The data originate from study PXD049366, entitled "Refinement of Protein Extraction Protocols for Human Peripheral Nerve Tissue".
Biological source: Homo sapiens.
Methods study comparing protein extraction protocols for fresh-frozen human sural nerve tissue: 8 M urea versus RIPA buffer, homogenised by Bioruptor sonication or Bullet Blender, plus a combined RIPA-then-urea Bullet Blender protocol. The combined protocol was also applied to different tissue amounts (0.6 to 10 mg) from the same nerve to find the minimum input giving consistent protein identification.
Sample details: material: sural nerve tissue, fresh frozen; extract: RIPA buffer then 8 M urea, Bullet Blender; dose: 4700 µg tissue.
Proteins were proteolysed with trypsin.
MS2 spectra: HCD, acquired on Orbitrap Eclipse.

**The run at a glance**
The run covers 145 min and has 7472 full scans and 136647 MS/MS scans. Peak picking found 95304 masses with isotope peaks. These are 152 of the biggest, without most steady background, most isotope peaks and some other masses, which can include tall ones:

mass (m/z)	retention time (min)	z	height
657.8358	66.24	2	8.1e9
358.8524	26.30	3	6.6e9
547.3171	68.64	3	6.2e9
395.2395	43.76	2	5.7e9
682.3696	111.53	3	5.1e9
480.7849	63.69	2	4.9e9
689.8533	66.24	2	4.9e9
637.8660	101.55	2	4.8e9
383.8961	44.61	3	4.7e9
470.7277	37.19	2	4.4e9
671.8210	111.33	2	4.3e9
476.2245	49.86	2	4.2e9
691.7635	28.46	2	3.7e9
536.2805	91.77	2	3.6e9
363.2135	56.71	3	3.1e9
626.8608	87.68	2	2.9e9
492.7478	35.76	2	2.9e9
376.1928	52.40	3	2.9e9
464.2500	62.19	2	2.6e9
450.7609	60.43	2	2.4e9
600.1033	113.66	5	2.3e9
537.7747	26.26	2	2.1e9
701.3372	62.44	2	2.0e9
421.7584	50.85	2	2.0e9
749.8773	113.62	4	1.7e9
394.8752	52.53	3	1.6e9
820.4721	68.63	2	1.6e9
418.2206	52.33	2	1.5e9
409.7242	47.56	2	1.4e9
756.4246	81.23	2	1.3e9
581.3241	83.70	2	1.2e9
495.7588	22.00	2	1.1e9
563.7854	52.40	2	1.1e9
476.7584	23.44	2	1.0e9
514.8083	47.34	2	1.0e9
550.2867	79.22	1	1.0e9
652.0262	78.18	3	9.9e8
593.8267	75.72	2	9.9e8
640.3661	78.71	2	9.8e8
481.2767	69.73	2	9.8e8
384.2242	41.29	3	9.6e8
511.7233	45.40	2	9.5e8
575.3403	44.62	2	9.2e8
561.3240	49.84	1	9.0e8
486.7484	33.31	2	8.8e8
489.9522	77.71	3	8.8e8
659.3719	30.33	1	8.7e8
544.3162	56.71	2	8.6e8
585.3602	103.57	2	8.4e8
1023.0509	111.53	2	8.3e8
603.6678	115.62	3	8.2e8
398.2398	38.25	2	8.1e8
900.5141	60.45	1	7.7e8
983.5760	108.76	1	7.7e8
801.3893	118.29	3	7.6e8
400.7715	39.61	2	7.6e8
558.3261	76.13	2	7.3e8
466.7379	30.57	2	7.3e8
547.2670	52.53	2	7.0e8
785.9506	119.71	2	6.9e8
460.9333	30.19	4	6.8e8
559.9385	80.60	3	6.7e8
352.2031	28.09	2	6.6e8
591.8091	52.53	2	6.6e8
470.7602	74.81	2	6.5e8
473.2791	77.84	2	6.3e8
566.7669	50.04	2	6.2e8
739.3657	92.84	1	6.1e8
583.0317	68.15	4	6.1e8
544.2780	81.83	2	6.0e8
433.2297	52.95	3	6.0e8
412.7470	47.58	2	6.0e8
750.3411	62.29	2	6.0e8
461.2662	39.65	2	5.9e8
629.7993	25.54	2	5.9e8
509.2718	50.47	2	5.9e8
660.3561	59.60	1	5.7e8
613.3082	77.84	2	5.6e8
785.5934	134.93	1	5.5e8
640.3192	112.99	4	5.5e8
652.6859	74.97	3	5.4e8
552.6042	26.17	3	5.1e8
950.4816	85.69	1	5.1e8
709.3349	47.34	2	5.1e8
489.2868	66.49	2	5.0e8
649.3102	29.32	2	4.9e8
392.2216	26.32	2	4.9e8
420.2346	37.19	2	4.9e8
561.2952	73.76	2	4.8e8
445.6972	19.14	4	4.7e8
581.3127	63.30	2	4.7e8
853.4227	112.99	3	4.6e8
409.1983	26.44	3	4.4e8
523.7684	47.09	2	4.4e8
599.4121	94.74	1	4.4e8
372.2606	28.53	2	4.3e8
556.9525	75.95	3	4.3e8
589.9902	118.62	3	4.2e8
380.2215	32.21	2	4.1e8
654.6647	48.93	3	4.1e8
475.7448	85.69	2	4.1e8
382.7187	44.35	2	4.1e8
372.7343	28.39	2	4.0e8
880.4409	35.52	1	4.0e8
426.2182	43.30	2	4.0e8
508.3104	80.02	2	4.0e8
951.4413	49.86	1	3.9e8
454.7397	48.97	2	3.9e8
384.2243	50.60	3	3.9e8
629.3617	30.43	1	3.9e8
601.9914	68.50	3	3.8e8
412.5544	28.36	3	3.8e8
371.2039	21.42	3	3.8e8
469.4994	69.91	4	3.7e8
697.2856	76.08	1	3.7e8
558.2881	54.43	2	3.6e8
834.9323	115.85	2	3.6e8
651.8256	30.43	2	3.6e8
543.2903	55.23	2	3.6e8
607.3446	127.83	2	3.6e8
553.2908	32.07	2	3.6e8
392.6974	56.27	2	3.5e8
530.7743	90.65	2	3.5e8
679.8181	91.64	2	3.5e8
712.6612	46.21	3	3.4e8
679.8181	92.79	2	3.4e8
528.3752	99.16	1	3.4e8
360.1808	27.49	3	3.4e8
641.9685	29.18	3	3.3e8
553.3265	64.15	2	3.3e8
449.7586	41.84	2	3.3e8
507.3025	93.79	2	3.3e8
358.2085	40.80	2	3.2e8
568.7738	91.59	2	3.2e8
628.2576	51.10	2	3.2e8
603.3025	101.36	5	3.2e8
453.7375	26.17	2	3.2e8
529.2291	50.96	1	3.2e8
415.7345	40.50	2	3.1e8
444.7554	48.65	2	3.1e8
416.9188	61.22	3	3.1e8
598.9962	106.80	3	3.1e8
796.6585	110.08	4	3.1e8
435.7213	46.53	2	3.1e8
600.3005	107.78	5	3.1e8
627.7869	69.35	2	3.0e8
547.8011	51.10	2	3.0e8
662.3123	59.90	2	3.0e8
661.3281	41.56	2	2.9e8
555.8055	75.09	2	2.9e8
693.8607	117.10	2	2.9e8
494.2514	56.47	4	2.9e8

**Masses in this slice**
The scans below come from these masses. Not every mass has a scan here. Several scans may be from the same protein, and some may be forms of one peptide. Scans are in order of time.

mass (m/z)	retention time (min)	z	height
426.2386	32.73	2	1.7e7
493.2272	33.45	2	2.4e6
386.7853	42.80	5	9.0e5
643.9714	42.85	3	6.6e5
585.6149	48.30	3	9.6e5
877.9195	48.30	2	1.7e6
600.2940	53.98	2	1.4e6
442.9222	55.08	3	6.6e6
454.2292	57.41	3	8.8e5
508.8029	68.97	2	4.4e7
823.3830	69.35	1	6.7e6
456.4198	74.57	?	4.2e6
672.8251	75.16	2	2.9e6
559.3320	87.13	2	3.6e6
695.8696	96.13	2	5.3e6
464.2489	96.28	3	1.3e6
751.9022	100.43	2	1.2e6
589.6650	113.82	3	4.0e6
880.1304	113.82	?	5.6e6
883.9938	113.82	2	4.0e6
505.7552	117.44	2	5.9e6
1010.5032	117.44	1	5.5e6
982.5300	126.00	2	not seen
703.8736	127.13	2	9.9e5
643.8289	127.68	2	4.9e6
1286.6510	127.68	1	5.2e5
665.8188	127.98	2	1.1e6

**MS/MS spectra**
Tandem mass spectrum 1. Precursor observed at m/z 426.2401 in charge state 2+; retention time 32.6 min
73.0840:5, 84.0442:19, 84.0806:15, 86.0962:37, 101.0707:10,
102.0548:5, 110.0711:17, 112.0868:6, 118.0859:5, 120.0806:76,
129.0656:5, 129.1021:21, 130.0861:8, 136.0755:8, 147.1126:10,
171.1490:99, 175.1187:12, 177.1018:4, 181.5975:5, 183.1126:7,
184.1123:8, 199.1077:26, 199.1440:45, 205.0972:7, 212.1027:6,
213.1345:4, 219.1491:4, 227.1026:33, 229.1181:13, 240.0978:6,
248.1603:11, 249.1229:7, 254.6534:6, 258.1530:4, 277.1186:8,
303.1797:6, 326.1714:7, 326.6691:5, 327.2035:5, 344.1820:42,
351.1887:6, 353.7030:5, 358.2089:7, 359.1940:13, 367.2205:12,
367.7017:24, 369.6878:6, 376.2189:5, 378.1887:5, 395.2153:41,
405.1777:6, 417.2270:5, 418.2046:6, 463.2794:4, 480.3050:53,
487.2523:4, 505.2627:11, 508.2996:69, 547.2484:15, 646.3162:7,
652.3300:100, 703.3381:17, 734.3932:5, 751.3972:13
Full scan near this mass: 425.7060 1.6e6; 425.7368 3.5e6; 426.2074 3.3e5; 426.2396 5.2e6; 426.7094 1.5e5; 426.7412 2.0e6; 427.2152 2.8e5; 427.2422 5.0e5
Annotated peaks:
118.0859,y1+
344.1820,y3+
258.1530,b2+
395.2153,b3+
508.2996,b4+
254.6534,b4++
303.1797,b5++
734.3932,b6+
367.7017,b6++
229.1181,y2-H2O+
326.1714,y3-H2O+
378.1887,b3-NH3+
367.2205,a3+
480.3050,a4+
84.0442,imm(E-H2O)
86.0962,imm(L/I)
102.0548,imm(E)
110.0711,imm(H)
112.0868,imm(R-NH3)
Top candidate: RTHLPEV, low; alternatively VVFEQTK picked at isotope +1, very low
Another sequence also explains some of the peaks.

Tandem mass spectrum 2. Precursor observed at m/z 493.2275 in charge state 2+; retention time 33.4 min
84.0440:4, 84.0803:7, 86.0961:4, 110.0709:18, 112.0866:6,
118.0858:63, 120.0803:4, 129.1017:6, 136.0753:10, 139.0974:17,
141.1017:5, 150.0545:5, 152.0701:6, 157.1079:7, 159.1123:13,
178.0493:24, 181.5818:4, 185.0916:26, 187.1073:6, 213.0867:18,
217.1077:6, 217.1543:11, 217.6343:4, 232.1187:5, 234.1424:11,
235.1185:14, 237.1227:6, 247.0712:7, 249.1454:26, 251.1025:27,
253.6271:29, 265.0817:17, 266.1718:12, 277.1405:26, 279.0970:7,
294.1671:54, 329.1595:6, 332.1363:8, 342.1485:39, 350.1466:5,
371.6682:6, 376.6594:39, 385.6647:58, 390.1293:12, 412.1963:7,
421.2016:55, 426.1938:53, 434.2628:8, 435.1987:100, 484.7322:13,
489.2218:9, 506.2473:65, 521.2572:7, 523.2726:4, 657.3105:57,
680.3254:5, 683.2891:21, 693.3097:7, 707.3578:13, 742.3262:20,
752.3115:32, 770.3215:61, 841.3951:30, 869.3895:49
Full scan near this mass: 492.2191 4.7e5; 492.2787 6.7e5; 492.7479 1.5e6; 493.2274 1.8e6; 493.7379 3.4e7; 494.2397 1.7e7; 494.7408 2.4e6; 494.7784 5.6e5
Annotated peaks: none made
Top candidate: no confident match

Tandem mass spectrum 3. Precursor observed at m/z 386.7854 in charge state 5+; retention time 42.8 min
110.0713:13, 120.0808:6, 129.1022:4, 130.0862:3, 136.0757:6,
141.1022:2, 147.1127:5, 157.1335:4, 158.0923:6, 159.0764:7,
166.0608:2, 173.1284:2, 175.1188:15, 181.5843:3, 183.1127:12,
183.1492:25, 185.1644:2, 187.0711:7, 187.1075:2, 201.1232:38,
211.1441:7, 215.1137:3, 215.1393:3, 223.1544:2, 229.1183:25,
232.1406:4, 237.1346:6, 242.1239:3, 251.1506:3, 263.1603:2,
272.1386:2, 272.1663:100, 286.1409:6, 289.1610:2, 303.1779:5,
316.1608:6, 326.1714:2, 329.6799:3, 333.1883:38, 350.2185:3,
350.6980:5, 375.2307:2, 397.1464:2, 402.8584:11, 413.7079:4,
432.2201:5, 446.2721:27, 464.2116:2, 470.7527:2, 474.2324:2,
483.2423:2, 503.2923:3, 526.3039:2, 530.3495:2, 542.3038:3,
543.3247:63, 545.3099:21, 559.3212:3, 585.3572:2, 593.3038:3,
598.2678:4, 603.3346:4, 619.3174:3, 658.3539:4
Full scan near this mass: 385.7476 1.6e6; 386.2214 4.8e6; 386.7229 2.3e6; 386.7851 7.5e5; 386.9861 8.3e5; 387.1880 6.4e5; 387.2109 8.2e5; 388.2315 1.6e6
Annotated peaks:
175.1188,y1+
483.2423,y4+
242.1239,y4++
598.2678,y5+
402.8584,y11+++
237.1346,b2+
350.2185,b3+
593.3038,b5+
158.0923,y1-NH3+
110.0713,imm(H)
Top candidate: VHLENMGSHDIVDGNHR, high

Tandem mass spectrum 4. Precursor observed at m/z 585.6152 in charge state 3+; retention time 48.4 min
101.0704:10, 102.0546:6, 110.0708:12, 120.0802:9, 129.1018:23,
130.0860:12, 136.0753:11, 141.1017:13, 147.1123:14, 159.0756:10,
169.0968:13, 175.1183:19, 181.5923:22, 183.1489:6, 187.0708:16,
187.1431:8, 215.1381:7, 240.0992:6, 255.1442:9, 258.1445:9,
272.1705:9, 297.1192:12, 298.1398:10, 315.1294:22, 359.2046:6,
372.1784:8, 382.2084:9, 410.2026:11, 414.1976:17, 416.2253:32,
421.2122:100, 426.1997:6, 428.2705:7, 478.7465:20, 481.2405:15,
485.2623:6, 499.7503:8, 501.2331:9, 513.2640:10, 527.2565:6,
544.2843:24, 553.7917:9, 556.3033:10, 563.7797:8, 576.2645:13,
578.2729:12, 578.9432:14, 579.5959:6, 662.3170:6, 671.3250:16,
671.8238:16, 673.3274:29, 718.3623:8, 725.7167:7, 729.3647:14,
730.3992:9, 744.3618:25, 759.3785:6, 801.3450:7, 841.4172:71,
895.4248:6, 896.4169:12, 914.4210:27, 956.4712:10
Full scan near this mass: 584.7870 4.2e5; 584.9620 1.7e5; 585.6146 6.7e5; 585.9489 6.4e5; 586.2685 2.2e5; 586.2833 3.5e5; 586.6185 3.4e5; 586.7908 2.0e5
Annotated peaks:
175.1183,y1+
272.1705,y2+
359.2046,y3+
416.2253,y4+
544.2843,y5+
673.3274,y6+
744.3618,y7+
841.4172,y8+
421.2122,y8++
563.7797,y11++
671.3250,y13++
187.0708,b2+
315.1294,b3+
414.1976,b4+
501.2331,b5+
801.3450,b8+
914.4210,b9+
255.1442,y2-NH3+
527.2565,y5-NH3+
662.3170,y13-H2O++
297.1192,b3-H2O+
896.4169,b9-H2O+
159.0756,a2+
141.1017,int(PA-CO)
169.0968,int(PA)
298.1398,int(PAE)
426.1997,int(PAEQ)
101.0704,imm(Q)
102.0546,imm(E)
671.8238,y13++ 13C
Top candidate: GEQVSQN(+0.98)GLPAEQGSPR, high

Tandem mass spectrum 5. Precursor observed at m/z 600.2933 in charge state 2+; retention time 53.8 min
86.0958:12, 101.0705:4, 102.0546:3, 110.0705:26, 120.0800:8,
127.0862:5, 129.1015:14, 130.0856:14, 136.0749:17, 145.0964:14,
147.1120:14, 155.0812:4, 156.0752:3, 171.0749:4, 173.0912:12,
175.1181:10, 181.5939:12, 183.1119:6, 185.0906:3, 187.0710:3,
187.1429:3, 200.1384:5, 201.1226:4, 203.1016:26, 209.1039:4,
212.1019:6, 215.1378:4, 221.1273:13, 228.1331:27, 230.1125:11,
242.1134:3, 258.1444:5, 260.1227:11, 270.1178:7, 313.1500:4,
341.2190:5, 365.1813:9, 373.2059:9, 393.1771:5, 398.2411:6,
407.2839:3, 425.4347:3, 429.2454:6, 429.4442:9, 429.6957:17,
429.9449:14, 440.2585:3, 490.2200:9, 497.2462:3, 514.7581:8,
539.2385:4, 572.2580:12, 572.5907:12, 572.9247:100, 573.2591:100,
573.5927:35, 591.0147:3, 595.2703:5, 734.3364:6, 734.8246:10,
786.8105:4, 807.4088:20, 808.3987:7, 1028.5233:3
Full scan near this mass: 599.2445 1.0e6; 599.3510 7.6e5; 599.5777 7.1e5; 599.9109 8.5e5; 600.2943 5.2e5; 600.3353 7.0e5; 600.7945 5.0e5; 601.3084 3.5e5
Annotated peaks:
270.1178,y2+
497.2462,y4+
807.4088,y7+
173.0912,b2+
230.1125,b3+
393.1771,b4+
490.2200,b5+
155.0812,b2-H2O+
212.1019,b3-H2O+
145.0964,a2+
365.1813,a4+
86.0958,imm(L/I)
110.0705,imm(H)
136.0749,imm(Y)
Top candidate: TAGYPNVNIHN, moderate

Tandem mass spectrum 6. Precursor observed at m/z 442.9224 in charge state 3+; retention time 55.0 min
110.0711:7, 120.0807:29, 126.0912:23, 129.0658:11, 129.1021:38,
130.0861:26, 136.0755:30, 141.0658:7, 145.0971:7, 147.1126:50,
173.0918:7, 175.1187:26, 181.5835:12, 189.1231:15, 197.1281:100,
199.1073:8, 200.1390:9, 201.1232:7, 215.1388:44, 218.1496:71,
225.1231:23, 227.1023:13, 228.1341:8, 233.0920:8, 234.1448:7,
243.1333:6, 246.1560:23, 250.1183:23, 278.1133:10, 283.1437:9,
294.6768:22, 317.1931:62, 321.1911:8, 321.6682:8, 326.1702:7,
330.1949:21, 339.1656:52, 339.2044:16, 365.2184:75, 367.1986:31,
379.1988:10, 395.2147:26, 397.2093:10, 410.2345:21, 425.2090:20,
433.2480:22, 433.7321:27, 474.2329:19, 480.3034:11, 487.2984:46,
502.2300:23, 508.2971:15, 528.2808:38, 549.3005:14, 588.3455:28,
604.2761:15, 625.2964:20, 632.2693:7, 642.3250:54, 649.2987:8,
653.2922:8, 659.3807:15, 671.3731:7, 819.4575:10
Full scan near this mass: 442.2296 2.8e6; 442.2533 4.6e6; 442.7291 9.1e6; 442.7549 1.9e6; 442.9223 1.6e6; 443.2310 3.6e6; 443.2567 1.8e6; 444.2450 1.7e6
Annotated peaks:
147.1126,y1+
234.1448,y2+
819.4575,y7+
410.2345,y7++
395.2147,b3+
508.2971,b4+
129.1021,y1-H2O+
130.0861,y1-NH3+
480.3034,a4+
110.0711,imm(H)
120.0807,imm(F)
Top candidate: RTHLPEVFLSK, high

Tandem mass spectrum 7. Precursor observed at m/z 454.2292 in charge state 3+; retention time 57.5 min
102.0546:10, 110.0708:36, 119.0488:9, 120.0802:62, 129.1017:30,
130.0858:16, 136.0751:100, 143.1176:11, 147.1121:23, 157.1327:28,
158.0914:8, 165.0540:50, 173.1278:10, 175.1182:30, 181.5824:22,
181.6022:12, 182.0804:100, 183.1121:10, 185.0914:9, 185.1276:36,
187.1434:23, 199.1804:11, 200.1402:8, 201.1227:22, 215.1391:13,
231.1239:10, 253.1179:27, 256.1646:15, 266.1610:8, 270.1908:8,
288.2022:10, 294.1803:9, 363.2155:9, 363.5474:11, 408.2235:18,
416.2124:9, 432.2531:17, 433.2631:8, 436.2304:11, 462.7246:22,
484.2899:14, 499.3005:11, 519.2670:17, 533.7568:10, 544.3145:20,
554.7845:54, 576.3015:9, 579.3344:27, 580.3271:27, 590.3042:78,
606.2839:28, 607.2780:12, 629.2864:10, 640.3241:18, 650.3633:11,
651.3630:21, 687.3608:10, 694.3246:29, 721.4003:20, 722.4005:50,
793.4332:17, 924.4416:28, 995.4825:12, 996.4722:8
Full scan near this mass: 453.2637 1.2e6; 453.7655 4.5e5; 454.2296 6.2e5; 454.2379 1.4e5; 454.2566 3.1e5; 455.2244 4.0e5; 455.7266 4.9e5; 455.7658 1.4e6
Annotated peaks:
182.0804,y1+
253.1179,y2+
266.1610,b2+
924.4416,b8+
462.7246,b8++
519.2670,b9++
554.7845,b10++
590.3042,b11++
256.1646,int(IAA)
102.0546,imm(E)
110.0708,imm(H)
136.0751,imm(Y)
Top candidate: KHEAIETDIAAY, very high

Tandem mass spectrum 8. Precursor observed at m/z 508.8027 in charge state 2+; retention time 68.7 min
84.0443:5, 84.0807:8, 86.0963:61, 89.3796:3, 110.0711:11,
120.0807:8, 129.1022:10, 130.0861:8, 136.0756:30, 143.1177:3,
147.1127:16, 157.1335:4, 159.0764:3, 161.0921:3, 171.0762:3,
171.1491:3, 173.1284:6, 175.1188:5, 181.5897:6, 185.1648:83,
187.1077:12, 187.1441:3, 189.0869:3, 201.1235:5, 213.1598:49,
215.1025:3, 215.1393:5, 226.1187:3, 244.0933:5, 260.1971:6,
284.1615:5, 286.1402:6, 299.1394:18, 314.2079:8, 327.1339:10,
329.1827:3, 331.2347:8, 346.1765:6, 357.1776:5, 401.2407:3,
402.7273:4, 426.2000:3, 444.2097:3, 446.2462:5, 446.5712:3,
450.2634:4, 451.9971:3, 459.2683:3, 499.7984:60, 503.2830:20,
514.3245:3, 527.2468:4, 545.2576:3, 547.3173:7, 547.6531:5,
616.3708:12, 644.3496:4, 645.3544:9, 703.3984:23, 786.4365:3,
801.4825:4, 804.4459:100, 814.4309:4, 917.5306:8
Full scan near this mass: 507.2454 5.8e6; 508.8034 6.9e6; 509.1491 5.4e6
Annotated peaks:
147.1127,y1+
260.1971,y2+
331.2347,y3+
503.2830,y5+
616.3708,y6+
703.3984,y7+
804.4459,y8+
402.7273,y8++
917.5306,y9+
459.2683,y9++
213.1598,b2+
314.2079,b3+
401.2407,b4+
514.3245,b5+
129.1022,y1-H2O+
130.0861,y1-NH3+
786.4365,y8-H2O+
450.2634,y9-H2O++
185.1648,a2+
499.7984,parent-H2O++
161.0921,int(TS-CO)
171.0762,int(TS-H2O)
173.1284,int(SL-CO)
187.1441,int(LT-CO)
189.0869,int(TS)
201.1235,int(SL)
215.1393,int(LT)
244.0933,int(GDA)
286.1402,int(LGD)
357.1776,int(LGDA)
84.0807,imm(K-NH3)
86.0963,imm(L/I)
Top candidate: VLTSLGDAIK, very high

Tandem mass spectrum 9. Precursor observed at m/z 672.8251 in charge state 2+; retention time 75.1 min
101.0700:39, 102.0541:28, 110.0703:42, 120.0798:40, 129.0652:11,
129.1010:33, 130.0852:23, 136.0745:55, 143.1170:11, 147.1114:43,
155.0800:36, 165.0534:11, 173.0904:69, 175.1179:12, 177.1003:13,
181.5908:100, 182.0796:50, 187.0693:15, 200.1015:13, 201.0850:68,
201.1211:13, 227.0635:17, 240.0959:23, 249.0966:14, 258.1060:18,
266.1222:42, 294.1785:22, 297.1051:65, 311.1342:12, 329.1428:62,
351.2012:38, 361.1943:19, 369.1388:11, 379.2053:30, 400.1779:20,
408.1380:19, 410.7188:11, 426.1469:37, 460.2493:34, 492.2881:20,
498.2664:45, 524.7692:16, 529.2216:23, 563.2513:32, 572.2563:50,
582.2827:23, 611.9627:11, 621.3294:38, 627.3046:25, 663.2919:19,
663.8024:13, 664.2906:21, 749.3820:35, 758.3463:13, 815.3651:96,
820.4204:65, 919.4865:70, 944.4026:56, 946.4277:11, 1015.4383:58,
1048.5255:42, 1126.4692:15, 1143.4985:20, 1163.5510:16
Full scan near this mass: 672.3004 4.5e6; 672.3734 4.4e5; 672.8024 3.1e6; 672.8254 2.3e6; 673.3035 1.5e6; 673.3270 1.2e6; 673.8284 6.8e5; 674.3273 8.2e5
Annotated peaks:
182.0796,y1+
297.1051,y2+
426.1469,y3+
266.1222,b2+
379.2053,b3+
492.2881,b4+
621.3294,b5+
749.3820,b6+
820.4204,b7+
410.7188,b7++
919.4865,b8+
460.2493,b8++
1048.5255,b9+
524.7692,b9++
1163.5510,b10+
582.2827,b10++
408.1380,y3-H2O+
249.0966,b2-NH3+
361.1943,b3-H2O+
311.1342,int(EQA-H2O)
329.1428,int(EQA)
101.0700,imm(Q)
102.0541,imm(E)
110.0703,imm(H)
136.0745,imm(Y)
Top candidate: HQILEQAVEDY, very high

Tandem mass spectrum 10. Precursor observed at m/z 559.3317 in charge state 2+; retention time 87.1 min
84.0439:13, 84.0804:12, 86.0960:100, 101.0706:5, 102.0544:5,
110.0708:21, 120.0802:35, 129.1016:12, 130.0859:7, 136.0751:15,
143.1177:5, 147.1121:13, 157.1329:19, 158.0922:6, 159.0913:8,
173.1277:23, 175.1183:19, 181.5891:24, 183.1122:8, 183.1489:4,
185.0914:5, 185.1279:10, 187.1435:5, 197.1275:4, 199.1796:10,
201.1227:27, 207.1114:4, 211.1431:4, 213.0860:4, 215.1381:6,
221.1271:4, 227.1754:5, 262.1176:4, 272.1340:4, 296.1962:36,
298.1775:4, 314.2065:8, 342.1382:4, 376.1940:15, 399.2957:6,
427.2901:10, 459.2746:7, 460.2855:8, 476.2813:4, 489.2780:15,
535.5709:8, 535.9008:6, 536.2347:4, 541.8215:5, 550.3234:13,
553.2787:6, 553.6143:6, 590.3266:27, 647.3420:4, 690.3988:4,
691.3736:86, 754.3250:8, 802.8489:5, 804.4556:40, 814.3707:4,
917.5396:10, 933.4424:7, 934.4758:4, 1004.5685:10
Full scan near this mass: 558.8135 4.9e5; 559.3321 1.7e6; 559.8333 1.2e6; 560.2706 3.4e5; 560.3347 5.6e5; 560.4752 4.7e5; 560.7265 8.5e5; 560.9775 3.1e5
Annotated peaks:
175.1183,y1+
376.1940,y3+
489.2780,y4+
590.3266,y5+
691.3736,y6+
804.4556,y7+
917.5396,y8+
459.2746,y8++
1004.5685,y9+
201.1227,b2+
314.2065,b3+
427.2901,b4+
158.0922,y1-NH3+
272.1340,y2-NH3+
183.1122,b2-H2O+
296.1962,b3-H2O+
173.1277,a2+
399.2957,a4+
550.3234,parent-H2O++
187.1435,int(LT-CO)
197.1275,int(LT-H2O)
199.1796,int(LL-CO)
215.1381,int(LT)
227.1754,int(LL)
86.0960,imm(L/I)
Top candidate: LSLLTTLSNR, very high

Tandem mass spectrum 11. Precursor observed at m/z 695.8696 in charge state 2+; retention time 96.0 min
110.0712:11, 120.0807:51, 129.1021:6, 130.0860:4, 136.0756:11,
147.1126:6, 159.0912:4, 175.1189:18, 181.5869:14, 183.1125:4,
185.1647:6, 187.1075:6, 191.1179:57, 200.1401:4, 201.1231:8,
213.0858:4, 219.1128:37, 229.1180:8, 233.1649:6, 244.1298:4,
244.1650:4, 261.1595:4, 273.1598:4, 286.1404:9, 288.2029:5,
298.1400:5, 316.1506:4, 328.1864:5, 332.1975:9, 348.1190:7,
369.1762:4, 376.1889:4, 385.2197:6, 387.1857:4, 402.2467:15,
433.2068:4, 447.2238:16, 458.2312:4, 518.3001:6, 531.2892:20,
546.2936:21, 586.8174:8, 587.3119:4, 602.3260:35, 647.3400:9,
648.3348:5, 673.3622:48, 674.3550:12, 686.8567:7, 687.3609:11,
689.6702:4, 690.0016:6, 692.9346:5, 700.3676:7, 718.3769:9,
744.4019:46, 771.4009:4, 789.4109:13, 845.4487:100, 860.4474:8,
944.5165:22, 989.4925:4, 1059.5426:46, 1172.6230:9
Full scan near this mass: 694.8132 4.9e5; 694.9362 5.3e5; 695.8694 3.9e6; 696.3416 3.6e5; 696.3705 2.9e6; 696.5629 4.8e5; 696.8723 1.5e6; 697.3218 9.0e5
Annotated peaks:
175.1189,y1+
288.2029,y2+
402.2467,y3+
531.2892,y4+
602.3260,y5+
673.3622,y6+
744.4019,y7+
845.4487,y8+
944.5165,y9+
1059.5426,y10+
1172.6230,y11+
586.8174,y11++
219.1128,b2+
332.1975,b3+
447.2238,b4+
546.2936,b5+
647.3400,b6+
718.3769,b7+
789.4109,b8+
860.4474,b9+
989.4925,b10+
385.2197,y3-NH3+
700.3676,b7-H2O+
771.4009,b8-H2O+
191.1179,a2+
518.3001,a5+
687.3609,parent-NH3++
183.1125,int(VT-H2O)
201.1231,int(VT)
229.1180,int(ID)
233.1649,int(FI-CO)
244.1298,int(TAA)
261.1595,int(FI)
298.1400,int(DVT-H2O)
316.1506,int(DVT)
328.1864,int(IDV)
376.1889,int(FID)
387.1857,int(DVTA)
120.0807,imm(F)
Top candidate: AFIDVTAAAENIR, very high

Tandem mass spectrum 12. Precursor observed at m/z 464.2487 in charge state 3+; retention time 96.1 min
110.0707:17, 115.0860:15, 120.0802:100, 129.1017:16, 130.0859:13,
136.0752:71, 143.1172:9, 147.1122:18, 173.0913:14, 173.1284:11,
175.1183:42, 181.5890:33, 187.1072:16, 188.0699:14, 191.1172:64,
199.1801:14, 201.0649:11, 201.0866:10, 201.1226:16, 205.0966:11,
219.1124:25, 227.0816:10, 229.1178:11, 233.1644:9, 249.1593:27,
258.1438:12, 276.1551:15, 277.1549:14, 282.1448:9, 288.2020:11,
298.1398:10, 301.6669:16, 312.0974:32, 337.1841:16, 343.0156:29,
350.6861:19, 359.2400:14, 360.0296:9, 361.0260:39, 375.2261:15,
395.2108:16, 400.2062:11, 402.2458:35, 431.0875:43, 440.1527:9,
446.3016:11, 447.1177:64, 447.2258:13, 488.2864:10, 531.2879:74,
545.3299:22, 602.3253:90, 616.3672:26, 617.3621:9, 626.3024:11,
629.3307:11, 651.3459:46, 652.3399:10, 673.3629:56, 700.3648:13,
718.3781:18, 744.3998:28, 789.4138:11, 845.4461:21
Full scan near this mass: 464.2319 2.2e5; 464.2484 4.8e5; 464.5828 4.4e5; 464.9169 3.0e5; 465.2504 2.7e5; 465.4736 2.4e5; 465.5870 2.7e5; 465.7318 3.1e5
Same neutral mass as scan 11, at another charge and at about the same time. Shared peaks include scan 11's y1+, y2+, y3+, y4+, y5+, y6+, y7+ and y8+.
Annotated peaks:
175.1183,y1+
288.2020,y2+
402.2458,y3+
531.2879,y4+
602.3253,y5+
301.6669,y5++
673.3629,y6+
337.1841,y6++
744.3998,y7+
845.4461,y8+
219.1124,b2+
447.2258,b4+
718.3781,b7+
789.4138,b8+
651.3459,y12-H2O++
629.3307,b6-H2O+
700.3648,b7-H2O+
191.1172,a2+
173.0913,int(TA)
173.1284,int(VT-CO)
201.0866,int(AE)
201.1226,int(VT)
229.1178,int(ID)
120.0802,imm(F)
Top candidate: AFIDVTAAAENIR, very high

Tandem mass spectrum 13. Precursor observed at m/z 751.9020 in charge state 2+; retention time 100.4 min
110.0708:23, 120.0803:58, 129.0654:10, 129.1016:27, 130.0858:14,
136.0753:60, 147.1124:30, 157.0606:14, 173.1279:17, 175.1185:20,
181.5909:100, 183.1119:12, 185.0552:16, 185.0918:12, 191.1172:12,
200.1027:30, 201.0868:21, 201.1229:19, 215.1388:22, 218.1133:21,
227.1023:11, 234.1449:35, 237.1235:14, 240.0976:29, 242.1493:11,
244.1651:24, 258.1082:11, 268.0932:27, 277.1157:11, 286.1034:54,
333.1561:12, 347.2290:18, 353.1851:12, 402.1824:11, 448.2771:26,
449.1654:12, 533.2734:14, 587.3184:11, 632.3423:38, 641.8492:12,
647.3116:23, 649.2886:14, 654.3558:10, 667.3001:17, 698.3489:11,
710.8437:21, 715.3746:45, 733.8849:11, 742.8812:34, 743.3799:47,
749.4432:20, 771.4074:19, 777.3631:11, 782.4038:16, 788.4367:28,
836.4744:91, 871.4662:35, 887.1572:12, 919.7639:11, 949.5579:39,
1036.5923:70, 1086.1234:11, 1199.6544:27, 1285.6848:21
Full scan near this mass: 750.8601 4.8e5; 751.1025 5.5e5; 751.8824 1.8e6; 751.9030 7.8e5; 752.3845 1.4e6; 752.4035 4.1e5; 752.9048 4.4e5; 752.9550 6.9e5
Annotated peaks:
218.1133,y2+
587.3184,y5+
715.3746,y6+
871.4662,y8+
333.1561,b3+
533.2734,b5+
632.3423,b6+
788.4367,b8+
1285.6848,b12+
200.1027,y2-H2O+
201.0868,y2-NH3+
698.3489,y6-NH3+
402.1824,b4-H2O+
771.4074,b8-NH3+
191.1172,a2+
120.0803,imm(F)
Top candidate: FANSLVGVQQQLQA, high

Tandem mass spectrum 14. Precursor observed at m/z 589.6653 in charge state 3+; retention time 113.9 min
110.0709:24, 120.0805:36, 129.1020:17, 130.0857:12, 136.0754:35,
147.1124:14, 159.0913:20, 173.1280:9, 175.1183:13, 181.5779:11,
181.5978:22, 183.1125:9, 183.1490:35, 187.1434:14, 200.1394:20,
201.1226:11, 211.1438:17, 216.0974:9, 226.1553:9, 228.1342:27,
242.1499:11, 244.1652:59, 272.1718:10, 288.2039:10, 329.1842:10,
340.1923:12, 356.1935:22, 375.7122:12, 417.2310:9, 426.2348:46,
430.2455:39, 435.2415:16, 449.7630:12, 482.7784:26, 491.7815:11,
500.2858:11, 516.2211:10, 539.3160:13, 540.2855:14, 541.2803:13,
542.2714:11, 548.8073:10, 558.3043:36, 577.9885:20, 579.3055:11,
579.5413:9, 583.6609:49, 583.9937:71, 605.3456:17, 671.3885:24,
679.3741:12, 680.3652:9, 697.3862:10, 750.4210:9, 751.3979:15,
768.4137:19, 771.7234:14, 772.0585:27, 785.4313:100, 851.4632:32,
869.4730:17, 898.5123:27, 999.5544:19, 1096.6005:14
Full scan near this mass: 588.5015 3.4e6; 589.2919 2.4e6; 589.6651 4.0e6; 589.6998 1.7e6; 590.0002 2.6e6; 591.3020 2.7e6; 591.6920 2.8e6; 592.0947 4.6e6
Annotated peaks:
147.1124,y1+
244.1652,y2+
430.2455,y3+
558.3043,y4+
671.3885,y5+
785.4313,y6+
898.5123,y7+
449.7630,y7++
999.5544,y8+
500.2858,y8++
211.1438,b2+
426.2348,b4+
539.3160,b5+
697.3862,b7+
869.4730,b9+
1096.6005,b11+
129.1020,y1-H2O+
130.0857,y1-NH3+
226.1553,y2-H2O+
541.2803,y4-NH3+
679.3741,b7-H2O+
680.3652,b7-NH3+
750.4210,b8-H2O+
751.3979,b8-NH3+
851.4632,b9-H2O+
183.1490,a2+
583.6609,parent-H2O+++
583.9937,parent-NH3+++
200.1394,int(NL-CO)
216.0974,int(TN)
228.1342,int(NL)
242.1499,int(IQ)
329.1842,int(LTN)
356.1935,int(NIQ)
542.2714,int(NIQW)
159.0913,imm(W)
Top candidate: PLTNLGTATLNIQWPK, very high

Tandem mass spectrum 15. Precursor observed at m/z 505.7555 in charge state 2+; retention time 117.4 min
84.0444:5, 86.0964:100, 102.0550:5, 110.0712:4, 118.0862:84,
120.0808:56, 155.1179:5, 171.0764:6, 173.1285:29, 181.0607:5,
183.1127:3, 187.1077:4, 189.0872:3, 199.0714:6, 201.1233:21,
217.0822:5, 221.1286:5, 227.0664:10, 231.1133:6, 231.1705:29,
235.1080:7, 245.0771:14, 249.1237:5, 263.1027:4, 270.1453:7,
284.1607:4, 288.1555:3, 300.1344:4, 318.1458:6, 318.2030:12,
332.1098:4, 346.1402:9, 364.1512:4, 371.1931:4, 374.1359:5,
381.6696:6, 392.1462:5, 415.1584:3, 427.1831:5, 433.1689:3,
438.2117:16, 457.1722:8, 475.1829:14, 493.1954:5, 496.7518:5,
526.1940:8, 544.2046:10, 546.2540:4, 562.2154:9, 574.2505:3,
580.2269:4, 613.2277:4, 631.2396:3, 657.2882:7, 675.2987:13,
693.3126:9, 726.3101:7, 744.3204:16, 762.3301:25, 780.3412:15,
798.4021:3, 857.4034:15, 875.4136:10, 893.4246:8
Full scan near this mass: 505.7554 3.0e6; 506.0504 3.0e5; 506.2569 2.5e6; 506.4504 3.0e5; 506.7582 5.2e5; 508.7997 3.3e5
Annotated peaks:
118.0862,y1+
231.1705,y2+
318.2030,y3+
245.0771,b2+
392.1462,b3+
493.1954,b4+
580.2269,b5+
693.3126,b6+
780.3412,b7+
893.4246,b8+
227.0664,b2-H2O+
374.1359,b3-H2O+
475.1829,b4-H2O+
562.2154,b5-H2O+
675.2987,b6-H2O+
762.3301,b7-H2O+
875.4136,b8-H2O+
102.0550,a1+
217.0822,a2+
364.1512,a3+
496.7518,parent-H2O++
171.0764,int(TS-H2O)
173.1285,int(SL-CO)
183.1127,int(SL-H2O)
189.0872,int(TS)
201.1233,int(SL)
221.1286,int(FT-CO)
231.1133,int(FT-H2O)
235.1080,int(DF-CO)
249.1237,int(FT)
263.1027,int(DF)
270.1453,int(SLS-H2O)
288.1555,int(SLS)
84.0444,imm(E-H2O)
86.0964,imm(L/I)
120.0808,imm(F)
Top candidate: EDFTSLSLV, very high

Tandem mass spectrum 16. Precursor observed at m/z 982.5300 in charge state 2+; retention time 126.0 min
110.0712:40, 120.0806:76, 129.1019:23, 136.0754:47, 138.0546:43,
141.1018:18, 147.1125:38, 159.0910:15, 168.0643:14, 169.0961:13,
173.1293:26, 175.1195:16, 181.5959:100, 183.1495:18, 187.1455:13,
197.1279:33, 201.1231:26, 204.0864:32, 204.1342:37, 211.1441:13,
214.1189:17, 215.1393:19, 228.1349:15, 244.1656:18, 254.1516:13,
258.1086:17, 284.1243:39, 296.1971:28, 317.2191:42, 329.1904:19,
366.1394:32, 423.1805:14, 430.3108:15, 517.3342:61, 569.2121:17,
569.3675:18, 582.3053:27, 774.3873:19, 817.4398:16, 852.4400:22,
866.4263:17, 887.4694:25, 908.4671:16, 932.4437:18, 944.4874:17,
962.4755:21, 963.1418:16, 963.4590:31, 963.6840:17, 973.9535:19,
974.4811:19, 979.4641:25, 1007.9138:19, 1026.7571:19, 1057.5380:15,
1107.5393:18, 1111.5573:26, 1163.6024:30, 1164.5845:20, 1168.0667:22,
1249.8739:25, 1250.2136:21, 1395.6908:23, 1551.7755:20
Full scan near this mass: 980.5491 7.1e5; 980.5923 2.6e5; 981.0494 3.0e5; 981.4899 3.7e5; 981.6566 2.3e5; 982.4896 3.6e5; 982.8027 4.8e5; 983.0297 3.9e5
Annotated peaks:
147.1125,y1+
204.1342,y2+
317.2191,y3+
430.3108,y4+
517.3342,y5+
852.4400,y8+
1111.5573,y11+
1395.6908,y14+
1551.7755,y16+
215.1393,b2+
569.3675,b6+
129.1019,y1-H2O+
197.1279,b2-H2O+
296.1971,b3-H2O+
187.1455,a2+
214.1189,int(GVG)
Top candidate: ITVVGVGQVGMAC(+47.98)AISILGK, high

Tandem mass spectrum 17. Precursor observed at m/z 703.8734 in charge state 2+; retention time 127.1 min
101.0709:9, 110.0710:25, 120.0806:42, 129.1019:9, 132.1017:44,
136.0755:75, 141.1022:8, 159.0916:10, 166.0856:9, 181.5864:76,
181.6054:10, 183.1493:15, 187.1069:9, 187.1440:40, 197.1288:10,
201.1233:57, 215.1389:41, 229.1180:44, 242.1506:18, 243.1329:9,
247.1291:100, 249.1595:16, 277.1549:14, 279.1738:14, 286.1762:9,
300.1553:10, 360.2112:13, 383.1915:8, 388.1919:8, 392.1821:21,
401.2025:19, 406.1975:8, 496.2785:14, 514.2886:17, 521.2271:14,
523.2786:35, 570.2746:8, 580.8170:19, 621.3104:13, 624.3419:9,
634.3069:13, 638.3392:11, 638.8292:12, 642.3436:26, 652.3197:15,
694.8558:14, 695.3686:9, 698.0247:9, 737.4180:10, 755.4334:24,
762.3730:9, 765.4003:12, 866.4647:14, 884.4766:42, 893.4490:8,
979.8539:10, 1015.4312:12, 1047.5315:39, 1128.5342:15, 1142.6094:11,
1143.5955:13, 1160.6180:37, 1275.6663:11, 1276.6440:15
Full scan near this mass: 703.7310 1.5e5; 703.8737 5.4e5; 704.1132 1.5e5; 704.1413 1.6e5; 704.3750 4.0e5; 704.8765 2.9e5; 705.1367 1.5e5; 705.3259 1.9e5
Annotated peaks:
132.1017,y1+
247.1291,y2+
360.2112,y3+
523.2786,y4+
652.3197,y5+
765.4003,y6+
893.4490,y7+
215.1389,b2+
286.1762,b3+
401.2025,b4+
514.2886,b5+
642.3436,b6+
755.4334,b7+
884.4766,b8+
1047.5315,b9+
1160.6180,b10+
1275.6663,b11+
229.1180,y2-H2O+
634.3069,y5-H2O+
197.1288,b2-H2O+
383.1915,b4-H2O+
496.2785,b5-H2O+
624.3419,b6-H2O+
737.4180,b7-H2O+
866.4647,b8-H2O+
1142.6094,b10-H2O+
1143.5955,b10-NH3+
187.1440,a2+
694.8558,parent-H2O++
695.3686,parent-NH3++
242.1506,int(LQ)
243.1329,int(LE)
249.1595,int(YL-CO)
277.1549,int(YL)
300.1553,int(LAD)
392.1821,int(YLD)
406.1975,int(LEY)
521.2271,int(EYLD)
101.0709,imm(Q)
136.0755,imm(Y)
Top candidate: TLADLQLEYLDL, very high

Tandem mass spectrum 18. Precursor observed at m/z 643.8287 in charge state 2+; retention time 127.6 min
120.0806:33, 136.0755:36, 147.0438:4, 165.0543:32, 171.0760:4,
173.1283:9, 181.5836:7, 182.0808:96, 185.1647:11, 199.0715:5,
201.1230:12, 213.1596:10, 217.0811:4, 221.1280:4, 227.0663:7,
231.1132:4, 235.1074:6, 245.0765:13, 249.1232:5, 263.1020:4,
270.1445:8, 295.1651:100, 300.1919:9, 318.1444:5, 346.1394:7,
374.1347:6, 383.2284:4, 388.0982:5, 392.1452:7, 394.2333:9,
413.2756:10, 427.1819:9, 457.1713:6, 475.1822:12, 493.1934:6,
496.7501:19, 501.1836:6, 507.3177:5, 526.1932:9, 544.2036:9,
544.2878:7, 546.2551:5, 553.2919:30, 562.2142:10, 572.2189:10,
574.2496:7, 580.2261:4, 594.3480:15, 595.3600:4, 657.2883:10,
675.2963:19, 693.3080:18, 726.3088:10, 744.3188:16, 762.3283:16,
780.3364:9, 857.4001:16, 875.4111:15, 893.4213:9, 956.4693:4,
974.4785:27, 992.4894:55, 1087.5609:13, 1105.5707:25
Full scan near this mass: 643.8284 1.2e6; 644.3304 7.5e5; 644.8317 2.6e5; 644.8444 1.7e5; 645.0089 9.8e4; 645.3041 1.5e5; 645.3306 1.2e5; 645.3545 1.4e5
Relative to scan 15, this peptide measures about 276.15 Da heavier. Recurring here: scan 15's b2+, b3+, b4+, b5+, b6+, b7+ and b8+. Moved by the same mass: scan 15's y1+ to 394.2333 (y3+ here), y2+ to 507.3177 (y4+ here), y3+ to 594.3480 (y5+ here).
Annotated peaks:
182.0808,y1+
295.1651,y2+
394.2333,y3+
507.3177,y4+
594.3480,y5+
245.0765,b2+
392.1452,b3+
493.1934,b4+
580.2261,b5+
693.3080,b6+
780.3364,b7+
893.4213,b8+
992.4894,b9+
1105.5707,b10+
227.0663,b2-H2O+
374.1347,b3-H2O+
475.1822,b4-H2O+
562.2142,b5-H2O+
675.2963,b6-H2O+
762.3283,b7-H2O+
875.4111,b8-H2O+
974.4785,b9-H2O+
1087.5609,b10-H2O+
217.0811,a2+
173.1283,int(SL-CO)
185.1647,int(LV-CO)
201.1230,int(SL)
213.1596,int(LV)
221.1280,int(FT-CO)
231.1132,int(FT-H2O)
235.1074,int(DF-CO)
249.1232,int(FT)
263.1020,int(DF)
300.1919,int(SLV)
413.2756,int(LSLV)
120.0806,imm(F)
136.0755,imm(Y)
Top candidate: EDFTSLSLVLY, very high

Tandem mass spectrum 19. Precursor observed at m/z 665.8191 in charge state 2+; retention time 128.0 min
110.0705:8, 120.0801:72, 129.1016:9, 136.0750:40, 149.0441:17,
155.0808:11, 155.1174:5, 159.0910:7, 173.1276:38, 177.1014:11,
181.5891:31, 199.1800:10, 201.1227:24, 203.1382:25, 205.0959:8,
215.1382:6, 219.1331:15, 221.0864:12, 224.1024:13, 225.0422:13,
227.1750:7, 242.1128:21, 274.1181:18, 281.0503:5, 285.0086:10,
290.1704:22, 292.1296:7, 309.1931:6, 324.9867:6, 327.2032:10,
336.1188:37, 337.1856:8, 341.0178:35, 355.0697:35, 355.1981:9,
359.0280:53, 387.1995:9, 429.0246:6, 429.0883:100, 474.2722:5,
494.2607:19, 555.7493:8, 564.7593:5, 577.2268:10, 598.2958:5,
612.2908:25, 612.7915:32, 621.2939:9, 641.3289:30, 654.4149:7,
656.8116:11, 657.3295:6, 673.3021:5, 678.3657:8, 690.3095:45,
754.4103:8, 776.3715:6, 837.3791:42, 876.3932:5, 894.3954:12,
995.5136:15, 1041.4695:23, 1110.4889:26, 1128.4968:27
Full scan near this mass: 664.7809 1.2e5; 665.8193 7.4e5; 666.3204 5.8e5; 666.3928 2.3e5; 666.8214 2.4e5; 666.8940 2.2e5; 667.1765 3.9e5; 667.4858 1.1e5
Annotated peaks:
203.1382,y2+
290.1704,y3+
494.2607,y5+
641.3289,y6+
754.4103,y7+
995.5136,y10+
336.1188,b3+
577.2268,b6+
690.3095,b7+
837.3791,b8+
894.3954,b9+
1041.4695,b10+
1128.4968,b11+
876.3932,b9-H2O+
1110.4889,b11-H2O+
656.8116,parent-H2O++
224.1024,int(PGS-H2O)
242.1128,int(PGS)
274.1181,int(GFS-H2O)
292.1296,int(GFS)
355.1981,int(PGSL)
120.0801,imm(F)
136.0750,imm(Y)
Top candidate: YGDPGSLFGFSLA, very high

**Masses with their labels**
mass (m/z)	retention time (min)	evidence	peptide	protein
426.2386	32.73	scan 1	RTHLPEV (uncertain)	GC, if the peptide is right
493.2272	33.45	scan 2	not assigned	-
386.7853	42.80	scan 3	VHLENMGSHDIVDGNHR	SPTBN1 (or a close relative)
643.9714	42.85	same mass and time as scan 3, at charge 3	VHLENMGSHDIVDGNHR	SPTBN1 (or a close relative)
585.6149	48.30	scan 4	GEQVSQN(+0.98)GLPAEQGSPR	SPTBN1
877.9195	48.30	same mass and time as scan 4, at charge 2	GEQVSQN(+0.98)GLPAEQGSPR	SPTBN1
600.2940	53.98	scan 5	TAGYPNVNIHN (uncertain)	SPTBN1, if the peptide is right
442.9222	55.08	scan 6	RTHLPEVFLSK	GC
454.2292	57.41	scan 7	KHEAIETDIAAY	SPTBN1
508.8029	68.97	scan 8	VLTSLGDAIK	HBG2 (or a close relative)
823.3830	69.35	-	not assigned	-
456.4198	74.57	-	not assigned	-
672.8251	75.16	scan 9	HQILEQAVEDY	SPTBN1
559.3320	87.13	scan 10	LSLLTTLSNR	GC
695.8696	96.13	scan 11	AFIDVTAAAENIR	ITGA6
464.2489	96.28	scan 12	AFIDVTAAAENIR	ITGA6
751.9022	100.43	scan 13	FANSLVGVQQQLQA	SPTBN1
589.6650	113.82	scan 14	PLTNLGTATLNIQWPK	ITGA6
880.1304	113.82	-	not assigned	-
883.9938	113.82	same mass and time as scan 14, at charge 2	PLTNLGTATLNIQWPK	ITGA6
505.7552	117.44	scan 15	EDFTSLSLV	GC
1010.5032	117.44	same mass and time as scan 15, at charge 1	EDFTSLSLV	GC
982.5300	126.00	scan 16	ITVVGVGQVGMAC(+47.98)AISILGK	LDHB
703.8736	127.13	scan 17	TLADLQLEYLDL	AKR1A1
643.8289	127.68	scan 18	EDFTSLSLVLY	GC
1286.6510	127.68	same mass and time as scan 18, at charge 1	EDFTSLSLVLY	GC
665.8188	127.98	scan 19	YGDPGSLFGFSLA	ITGA6

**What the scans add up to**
- Scans 3, 4, 7, 9 and 13: 5 peptides of Spectrin beta chain, non-erythrocytic 1 (SPTBN1, Q01082). These scans cover residues 128-144, 330-343, 463-474, 1634-1644 and 2124-2140 of its 2364 residues. 1 of the peptides could also come from a close relative. Scan 5 may belong here too.
- Scans 6, 10, 15 and 18: 4 peptides of Vitamin D-binding protein (GC, P02774). These scans cover residues 38-48, 209-218 and 353-363 of its 474 residues. Scan 1 may belong here too.
- Scans 11, 12, 14 and 19: 3 peptides of Integrin alpha-6 (ITGA6, P23229). These scans cover residues 37-49, 881-896 and 1016-1028 of its 1130 residues.